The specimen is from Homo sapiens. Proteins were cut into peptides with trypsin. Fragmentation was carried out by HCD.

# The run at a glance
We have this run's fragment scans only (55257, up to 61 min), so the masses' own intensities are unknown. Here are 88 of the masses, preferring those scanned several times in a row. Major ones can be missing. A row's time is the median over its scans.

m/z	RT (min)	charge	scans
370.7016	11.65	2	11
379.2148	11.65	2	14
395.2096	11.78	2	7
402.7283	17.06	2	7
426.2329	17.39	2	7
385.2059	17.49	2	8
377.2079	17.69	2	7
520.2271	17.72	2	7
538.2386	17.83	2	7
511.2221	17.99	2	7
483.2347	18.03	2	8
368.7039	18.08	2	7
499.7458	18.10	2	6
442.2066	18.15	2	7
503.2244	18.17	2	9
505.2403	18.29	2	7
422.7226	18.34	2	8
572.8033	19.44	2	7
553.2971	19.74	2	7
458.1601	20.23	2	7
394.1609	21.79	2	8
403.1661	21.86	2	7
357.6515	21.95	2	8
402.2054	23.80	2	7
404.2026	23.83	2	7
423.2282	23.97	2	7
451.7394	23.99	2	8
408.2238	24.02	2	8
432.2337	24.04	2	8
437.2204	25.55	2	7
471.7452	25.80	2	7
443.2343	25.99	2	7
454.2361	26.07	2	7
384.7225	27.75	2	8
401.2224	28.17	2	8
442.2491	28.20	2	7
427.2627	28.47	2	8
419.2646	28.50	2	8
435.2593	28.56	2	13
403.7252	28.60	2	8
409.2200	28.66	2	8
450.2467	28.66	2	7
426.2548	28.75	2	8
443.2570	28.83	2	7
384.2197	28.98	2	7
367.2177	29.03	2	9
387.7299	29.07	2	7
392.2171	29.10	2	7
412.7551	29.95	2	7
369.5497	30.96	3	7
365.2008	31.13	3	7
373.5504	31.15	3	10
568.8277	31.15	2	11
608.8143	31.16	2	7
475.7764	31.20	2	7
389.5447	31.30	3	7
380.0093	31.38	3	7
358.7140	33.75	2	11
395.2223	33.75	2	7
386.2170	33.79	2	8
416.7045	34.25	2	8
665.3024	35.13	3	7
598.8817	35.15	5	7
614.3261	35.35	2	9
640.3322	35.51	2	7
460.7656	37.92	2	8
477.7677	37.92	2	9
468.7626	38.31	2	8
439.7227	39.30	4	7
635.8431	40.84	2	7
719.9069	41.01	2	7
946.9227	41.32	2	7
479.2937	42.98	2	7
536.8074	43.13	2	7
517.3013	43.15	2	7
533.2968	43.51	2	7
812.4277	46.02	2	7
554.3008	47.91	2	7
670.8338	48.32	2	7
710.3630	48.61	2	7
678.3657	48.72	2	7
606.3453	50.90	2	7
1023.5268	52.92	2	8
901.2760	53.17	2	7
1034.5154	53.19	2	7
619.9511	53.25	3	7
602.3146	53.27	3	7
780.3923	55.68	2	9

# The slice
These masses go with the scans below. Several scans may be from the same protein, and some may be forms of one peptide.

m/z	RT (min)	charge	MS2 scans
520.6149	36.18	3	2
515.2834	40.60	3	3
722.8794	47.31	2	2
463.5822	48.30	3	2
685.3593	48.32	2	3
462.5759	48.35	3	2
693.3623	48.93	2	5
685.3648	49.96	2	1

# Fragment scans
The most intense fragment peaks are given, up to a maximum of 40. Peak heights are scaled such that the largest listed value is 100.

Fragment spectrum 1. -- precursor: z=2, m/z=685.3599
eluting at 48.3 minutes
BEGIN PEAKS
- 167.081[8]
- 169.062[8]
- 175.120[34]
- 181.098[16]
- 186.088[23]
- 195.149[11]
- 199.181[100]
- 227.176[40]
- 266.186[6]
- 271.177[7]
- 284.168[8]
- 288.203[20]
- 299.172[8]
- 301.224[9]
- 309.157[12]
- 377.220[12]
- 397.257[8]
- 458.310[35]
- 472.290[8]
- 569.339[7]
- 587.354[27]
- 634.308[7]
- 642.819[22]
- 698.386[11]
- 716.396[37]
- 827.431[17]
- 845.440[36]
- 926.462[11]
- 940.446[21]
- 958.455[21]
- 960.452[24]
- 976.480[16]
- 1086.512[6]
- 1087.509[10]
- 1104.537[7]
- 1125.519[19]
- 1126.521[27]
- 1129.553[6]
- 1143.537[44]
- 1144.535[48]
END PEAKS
Annotation: no assignments
Rank 1: unidentified

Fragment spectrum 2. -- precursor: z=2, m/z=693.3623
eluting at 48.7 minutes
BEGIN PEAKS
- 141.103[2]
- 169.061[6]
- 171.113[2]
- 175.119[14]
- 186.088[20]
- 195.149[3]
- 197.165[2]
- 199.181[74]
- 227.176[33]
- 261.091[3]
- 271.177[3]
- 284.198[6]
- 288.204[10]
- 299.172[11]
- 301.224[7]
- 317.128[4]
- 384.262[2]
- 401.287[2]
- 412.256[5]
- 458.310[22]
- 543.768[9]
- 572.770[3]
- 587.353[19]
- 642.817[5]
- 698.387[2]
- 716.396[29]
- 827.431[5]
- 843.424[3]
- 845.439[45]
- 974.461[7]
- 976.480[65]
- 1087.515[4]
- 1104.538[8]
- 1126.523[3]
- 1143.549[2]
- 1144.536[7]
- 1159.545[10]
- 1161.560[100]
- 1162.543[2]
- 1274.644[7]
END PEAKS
Annotation: 175.119 [y1 +R], 288.204 [y2 +L], 401.287 [y3 +I], 458.310 [y4 +G], 587.353 [y5 +E], 716.396 [y6 +E], 827.431 [y7 +E[Dehydrated]], 974.461 [y8 +M[Oxidation]], 1159.545 [y10 +GQ], 227.176 [b2 +LL], 284.198 [b3 +G], 412.256 [b4 +Q], 271.177 [y2-NH3], 384.262 [y3-NH3], 698.387 [y6-H2O], 199.181 [a2], 171.113 [internal LG], 186.088 [internal GQ], 299.172 [internal LGQ]
Rank 1: LLGQM[Oxidation]E[Dehydrated]EEGILR (0.90)
Source protein: Phosphoenolpyruvate carboxykinase, cytosolic [GTP] (PCK1, P35558)

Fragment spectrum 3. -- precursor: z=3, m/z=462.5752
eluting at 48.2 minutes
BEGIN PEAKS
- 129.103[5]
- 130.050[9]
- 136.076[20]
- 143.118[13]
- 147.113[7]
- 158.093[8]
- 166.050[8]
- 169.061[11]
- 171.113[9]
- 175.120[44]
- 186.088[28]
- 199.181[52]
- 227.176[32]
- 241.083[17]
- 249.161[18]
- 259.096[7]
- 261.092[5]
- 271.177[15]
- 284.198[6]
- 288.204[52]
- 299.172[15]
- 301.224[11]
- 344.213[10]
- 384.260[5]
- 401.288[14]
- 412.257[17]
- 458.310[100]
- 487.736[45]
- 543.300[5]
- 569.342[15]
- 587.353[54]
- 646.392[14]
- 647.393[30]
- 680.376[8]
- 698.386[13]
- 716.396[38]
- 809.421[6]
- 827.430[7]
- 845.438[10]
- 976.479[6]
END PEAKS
The same neutral mass as scan 2, in a different charge state and at about the same time. The peaks in common include scan 2's b4, y1, y2, y3, y4, y5, y6 and y7.
Annotation: 175.120 [y1 +R], 288.204 [y2 +L], 401.288 [y3 +I], 458.310 [y4 +G], 587.353 [y5 +E], 716.396 [y6 +E], 827.430 [y7 +E[Dehydrated]], 487.736 [y8(2+) +M[Oxidation]], 227.176 [b2 +LL], 284.198 [b3 +G], 412.257 [b4 +Q], 158.093 [y1-NH3], 271.177 [y2-NH3], 384.260 [y3-NH3], 569.342 [y5-H2O], 698.386 [y6-H2O], 809.421 [y7-H2O], 199.181 [a2], 143.118 [internal LG-CO], 171.113 [internal LG], 186.088 [internal GQ], 241.083 [internal E[Dehydrated]E], 299.172 [internal LGQ]
Rank 1: LLGQM[Oxidation]E[Dehydrated]EEGILR (0.60) / LLGQM[Oxidation]EE[Dehydrated]EGILR (0.25)
The doubt is over which residue is modified.
Source protein: Phosphoenolpyruvate carboxykinase, cytosolic [GTP] (PCK1, P35558)

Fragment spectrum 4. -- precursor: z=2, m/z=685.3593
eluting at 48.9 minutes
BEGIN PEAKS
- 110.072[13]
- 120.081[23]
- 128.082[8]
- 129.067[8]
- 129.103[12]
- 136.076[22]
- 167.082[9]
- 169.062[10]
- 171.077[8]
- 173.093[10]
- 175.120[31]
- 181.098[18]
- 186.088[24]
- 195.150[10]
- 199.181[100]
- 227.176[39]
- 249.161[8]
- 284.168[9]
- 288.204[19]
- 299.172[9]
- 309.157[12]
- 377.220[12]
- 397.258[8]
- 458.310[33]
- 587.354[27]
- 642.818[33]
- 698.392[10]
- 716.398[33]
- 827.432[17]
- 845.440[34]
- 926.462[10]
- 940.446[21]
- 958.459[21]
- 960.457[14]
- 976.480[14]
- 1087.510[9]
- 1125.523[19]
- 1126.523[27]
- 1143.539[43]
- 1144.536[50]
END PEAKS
Annotation: no assignments
Rank 1: unassigned

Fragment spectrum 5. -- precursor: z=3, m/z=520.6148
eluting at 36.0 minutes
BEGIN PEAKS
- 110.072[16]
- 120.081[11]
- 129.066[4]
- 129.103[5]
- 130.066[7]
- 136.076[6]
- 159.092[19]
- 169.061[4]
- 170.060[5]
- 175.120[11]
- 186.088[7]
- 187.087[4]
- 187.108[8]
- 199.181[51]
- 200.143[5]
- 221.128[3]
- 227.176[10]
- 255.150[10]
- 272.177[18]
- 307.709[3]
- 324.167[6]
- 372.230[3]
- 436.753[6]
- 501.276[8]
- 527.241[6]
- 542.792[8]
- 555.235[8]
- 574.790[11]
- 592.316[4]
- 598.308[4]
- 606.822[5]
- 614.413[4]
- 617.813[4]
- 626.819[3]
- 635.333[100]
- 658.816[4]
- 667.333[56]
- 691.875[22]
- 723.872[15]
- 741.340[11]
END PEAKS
Annotation: 175.120 [y1 +R], 614.413 [y5], 307.709 [y5(2+)], 372.230 [y6(2+) +E], 436.753 [y7(2+) +E], 501.276 [y8(2+) +E], 574.790 [y9(2+) +M[Oxidation]], 667.333 [y11(2+) +GQ], 723.872 [y12(2+) +L], 227.176 [b2 +LL], 542.792 [y9-CH4SO(2+)], 635.333 [y11-CH4SO(2+)], 658.816 [y11-NH3(2+)], 691.875 [y12-CH4SO(2+)], 199.181 [a2]
Rank 1: LLGQM[Oxidation]EEEGILRR (0.99)
Source protein: Phosphoenolpyruvate carboxykinase, cytosolic [GTP] (PCK1, P35558)

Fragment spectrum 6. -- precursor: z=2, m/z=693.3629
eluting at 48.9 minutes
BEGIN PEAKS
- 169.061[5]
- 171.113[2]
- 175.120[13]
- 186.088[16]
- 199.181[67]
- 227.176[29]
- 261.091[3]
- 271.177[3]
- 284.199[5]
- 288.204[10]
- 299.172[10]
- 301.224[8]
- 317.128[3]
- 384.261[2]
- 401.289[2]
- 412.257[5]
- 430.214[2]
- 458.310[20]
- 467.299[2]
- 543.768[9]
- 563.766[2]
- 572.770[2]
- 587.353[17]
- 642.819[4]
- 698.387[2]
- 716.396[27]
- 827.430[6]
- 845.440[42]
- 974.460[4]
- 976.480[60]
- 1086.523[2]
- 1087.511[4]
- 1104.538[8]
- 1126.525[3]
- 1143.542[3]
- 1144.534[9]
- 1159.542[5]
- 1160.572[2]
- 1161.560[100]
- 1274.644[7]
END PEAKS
The same precursor as scan 2 and at about the same time. The peaks in common include scan 2's y2, y3, y4, y5, y6, y7, y8 and y10.
Annotation: 175.120 [y1 +R], 288.204 [y2 +L], 401.289 [y3 +I], 458.310 [y4 +G], 587.353 [y5 +E], 716.396 [y6 +E], 827.430 [y7 +E[Dehydrated]], 974.460 [y8 +M[Oxidation]], 1159.542 [y10 +GQ], 227.176 [b2 +LL], 284.199 [b3 +G], 412.257 [b4 +Q], 271.177 [y2-NH3], 384.261 [y3-NH3], 698.387 [y6-H2O], 199.181 [a2], 171.113 [internal LG], 186.088 [internal GQ], 299.172 [internal LGQ]
Rank 1: LLGQM[Oxidation]E[Dehydrated]EEGILR (0.85) / anything else (0.15)
Source protein: Phosphoenolpyruvate carboxykinase, cytosolic [GTP] (PCK1, P35558)

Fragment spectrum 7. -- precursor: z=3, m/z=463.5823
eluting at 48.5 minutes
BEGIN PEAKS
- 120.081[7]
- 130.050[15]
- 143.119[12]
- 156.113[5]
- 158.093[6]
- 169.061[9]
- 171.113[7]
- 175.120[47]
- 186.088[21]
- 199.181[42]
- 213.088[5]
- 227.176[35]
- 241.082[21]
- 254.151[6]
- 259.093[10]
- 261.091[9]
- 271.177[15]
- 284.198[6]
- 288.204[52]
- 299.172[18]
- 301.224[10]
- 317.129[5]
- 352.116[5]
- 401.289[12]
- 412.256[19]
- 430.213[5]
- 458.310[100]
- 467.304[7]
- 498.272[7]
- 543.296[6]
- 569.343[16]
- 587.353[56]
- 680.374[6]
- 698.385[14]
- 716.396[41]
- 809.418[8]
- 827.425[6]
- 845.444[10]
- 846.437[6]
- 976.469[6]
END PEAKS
Annotation: 175.120 [y1 +R], 288.204 [y2 +L], 401.289 [y3 +I], 458.310 [y4 +G], 587.353 [y5 +E], 716.396 [y6 +E], 845.444 [y7 +E], 227.176 [b2 +LL], 284.198 [b3 +G], 412.256 [b4 +Q], 543.296 [b5 +M], 158.093 [y1-NH3], 271.177 [y2-NH3], 569.343 [y5-H2O], 698.385 [y6-H2O], 827.425 [y7-H2O], 199.181 [a2], 143.119 [internal LG-CO], 171.113 [internal LG], 186.088 [internal GQ], 241.082 [internal EE-H2O], 259.093 [internal EE], 261.091 [internal ME], 299.172 [internal LGQ], 317.129 [internal GQM], 430.213 [internal LGQM]
Rank 1: LLGQMEEEGILR picked at isotope +1 (0.99)
Source protein: Phosphoenolpyruvate carboxykinase, cytosolic [GTP] (PCK1, P35558)

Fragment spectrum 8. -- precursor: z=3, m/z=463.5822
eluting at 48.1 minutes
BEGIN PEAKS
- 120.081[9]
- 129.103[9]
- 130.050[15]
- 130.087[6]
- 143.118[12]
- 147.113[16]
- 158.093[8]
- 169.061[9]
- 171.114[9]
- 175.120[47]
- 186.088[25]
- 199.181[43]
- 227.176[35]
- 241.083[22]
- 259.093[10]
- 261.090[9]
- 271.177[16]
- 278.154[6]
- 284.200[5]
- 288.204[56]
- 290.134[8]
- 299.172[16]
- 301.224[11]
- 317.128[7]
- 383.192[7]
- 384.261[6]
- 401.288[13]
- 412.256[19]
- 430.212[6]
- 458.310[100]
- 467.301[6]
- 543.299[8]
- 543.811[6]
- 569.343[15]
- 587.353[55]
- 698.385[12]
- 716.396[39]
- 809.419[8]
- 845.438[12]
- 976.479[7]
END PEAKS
Annotation: 175.120 [y1 +R], 288.204 [y2 +L], 401.288 [y3 +I], 458.310 [y4 +G], 587.353 [y5 +E], 716.396 [y6 +E], 845.438 [y7 +E], 976.479 [y8 +M], 227.176 [b2 +LL], 284.200 [b3 +G], 412.256 [b4 +Q], 543.299 [b5 +M], 158.093 [y1-NH3], 271.177 [y2-NH3], 384.261 [y3-NH3], 569.343 [y5-H2O], 698.385 [y6-H2O], 199.181 [a2], 143.118 [internal LG-CO], 171.114 [internal LG], 186.088 [internal GQ], 241.083 [internal EE-H2O], 259.093 [internal EE], 261.090 [internal ME], 299.172 [internal LGQ], 317.128 [internal GQM], 430.212 [internal LGQM]
Rank 1: LLGQMEEEGILR picked at isotope +1 (0.99)
Source protein: Phosphoenolpyruvate carboxykinase, cytosolic [GTP] (PCK1, P35558)

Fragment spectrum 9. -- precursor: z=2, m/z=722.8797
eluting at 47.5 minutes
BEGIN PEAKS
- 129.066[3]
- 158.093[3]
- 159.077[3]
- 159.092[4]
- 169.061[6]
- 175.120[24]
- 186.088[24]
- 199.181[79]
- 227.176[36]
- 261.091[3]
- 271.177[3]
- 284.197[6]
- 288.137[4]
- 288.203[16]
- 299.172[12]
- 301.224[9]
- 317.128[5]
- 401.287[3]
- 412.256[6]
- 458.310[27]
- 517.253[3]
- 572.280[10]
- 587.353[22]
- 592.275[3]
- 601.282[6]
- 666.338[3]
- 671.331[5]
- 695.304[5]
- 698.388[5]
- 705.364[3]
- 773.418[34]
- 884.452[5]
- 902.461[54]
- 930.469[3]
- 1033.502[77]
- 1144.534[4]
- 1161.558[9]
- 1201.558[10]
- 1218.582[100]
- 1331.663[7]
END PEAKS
Relative to scan 6, the neutral mass is about 59.03 Da heavier. The peaks in common include scan 6's b2, b3, b4, y1, y2, y3, y4 and y5. Moved by the same mass: scan 6's y8 to 1033.502, y10 to 1218.582.
Annotation: 175.120 [y1 +R], 288.203 [y2 +L], 401.287 [y3 +I], 458.310 [y4 +G], 587.353 [y5 +E], 773.418 [y6 +E[Carbamidomethyl]], 902.461 [y7 +E], 1033.502 [y8 +M], 517.253 [y8(2+)], 1161.558 [y9 +Q], 1218.582 [y10 +G], 1331.663 [y11 +L], 666.338 [y11(2+)], 227.176 [b2 +LL], 284.197 [b3 +G], 412.256 [b4 +Q], 158.093 [y1-NH3], 271.177 [y2-NH3], 884.452 [y7-H2O], 1144.534 [y9-NH3], 572.280 [y9-H2O(2+)], 1201.558 [y10-NH3], 601.282 [y10-NH3(2+)], 199.181 [a2], 186.088 [internal GQ], 261.091 [internal ME], 299.172 [internal LGQ], 317.128 [internal GQM]
Rank 1: LLGQMEE[Carbamidomethyl]EGILR (0.70) / anything else (0.30)
Source protein: Phosphoenolpyruvate carboxykinase, cytosolic [GTP] (PCK1, P35558), if the peptide is right

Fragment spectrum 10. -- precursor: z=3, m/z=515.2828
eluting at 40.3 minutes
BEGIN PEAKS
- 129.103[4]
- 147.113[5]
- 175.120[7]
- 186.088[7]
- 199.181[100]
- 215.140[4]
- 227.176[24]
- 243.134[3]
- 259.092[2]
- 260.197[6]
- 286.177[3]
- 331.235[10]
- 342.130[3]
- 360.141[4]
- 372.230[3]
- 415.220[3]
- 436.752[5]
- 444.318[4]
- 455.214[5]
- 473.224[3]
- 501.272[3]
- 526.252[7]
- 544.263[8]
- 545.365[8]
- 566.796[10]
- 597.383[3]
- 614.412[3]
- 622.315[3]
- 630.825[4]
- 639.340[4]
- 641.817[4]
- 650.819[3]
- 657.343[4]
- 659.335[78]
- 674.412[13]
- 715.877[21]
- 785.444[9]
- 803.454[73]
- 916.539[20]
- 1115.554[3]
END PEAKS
Against scan 5, the neutral mass is about 16.00 Da lighter. Recurring here: that scan's b2, y1, y5, y6(2+), y7(2+) and y8(2+). Moved by the same mass, divided by the ion's charge: that scan's y9(2+) to 566.796, y11(2+) to 659.335, y12(2+) to 715.877.
Annotation: 175.120 [y1 +R], 614.412 [y5], 372.230 [y6(2+) +E], 436.752 [y7(2+) +E], 501.272 [y8(2+) +E], 566.796 [y9(2+) +M], 630.825 [y10(2+) +Q], 659.335 [y11(2+) +G], 715.877 [y12(2+) +L], 227.176 [b2 +LL], 597.383 [y5-NH3], 1115.554 [y9-NH3], 622.315 [y10-NH3(2+)], 650.819 [y11-NH3(2+)], 199.181 [a2], 186.088 [internal GQ], 259.092 [internal EE]
Rank 1: LLGQMEEEGILRR (0.99)
Source protein: Phosphoenolpyruvate carboxykinase, cytosolic [GTP] (PCK1, P35558)

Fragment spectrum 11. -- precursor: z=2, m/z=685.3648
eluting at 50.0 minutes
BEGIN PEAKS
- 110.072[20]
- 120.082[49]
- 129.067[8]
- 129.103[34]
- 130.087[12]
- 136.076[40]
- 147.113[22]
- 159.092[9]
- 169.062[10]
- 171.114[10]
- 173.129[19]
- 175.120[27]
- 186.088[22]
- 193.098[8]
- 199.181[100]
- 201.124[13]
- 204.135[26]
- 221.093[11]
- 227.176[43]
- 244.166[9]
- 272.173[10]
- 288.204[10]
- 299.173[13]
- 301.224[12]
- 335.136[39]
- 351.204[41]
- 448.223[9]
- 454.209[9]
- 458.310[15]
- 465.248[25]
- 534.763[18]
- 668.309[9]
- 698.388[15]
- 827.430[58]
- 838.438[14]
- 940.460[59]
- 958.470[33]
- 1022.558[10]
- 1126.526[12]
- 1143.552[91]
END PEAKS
Annotation: 175.120 [y1 +R], 288.204 [y2 +L], 458.310 [y4 +GI], 698.388 [y6 +EE[Dehydrated]], 827.430 [y7 +E], 958.470 [y8 +M], 1143.552 [y10 +GQ], 227.176 [b2 +LL], 940.460 [y8-H2O], 534.763 [y9-H2O(2+)], 1126.526 [y10-NH3], 199.181 [a2], 169.062 [internal E[Dehydrated]G], 171.114 [internal LG], 186.088 [internal GQ], 299.173 [internal LGQ]
Rank 1: LLGQMEEE[Dehydrated]GILR (0.45) / LLGQMEE[Dehydrated]EGILR (0.45) / anything else (0.10)
The doubt is over which residue is modified.
Source protein: Phosphoenolpyruvate carboxykinase, cytosolic [GTP] (PCK1, P35558)

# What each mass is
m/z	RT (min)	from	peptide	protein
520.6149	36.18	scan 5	LLGQM[Oxidation]EEEGILRR	PCK1
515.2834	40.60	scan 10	LLGQMEEEGILRR	PCK1
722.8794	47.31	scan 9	LLGQMEE[Carbamidomethyl]EGILR (uncertain)	PCK1, if the peptide is right
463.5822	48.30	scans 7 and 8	LLGQMEEEGILR picked at isotope +1	PCK1
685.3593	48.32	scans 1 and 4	unknown	-
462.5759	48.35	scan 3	LLGQM[Oxidation]E[Dehydrated]EEGILR (site uncertain)	PCK1
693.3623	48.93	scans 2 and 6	LLGQM[Oxidation]E[Dehydrated]EEGILR	PCK1
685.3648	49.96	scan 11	LLGQMEEE[Dehydrated]GILR (site uncertain)	PCK1

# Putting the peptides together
- Scans 2, 3, 5, 6, 7, 8, 10 and 11: 2 peptides of Phosphoenolpyruvate carboxykinase, cytosolic [GTP] (PCK1, P35558). These scans cover residues 56-68 of its 622 residues. Scan 9 may belong here too.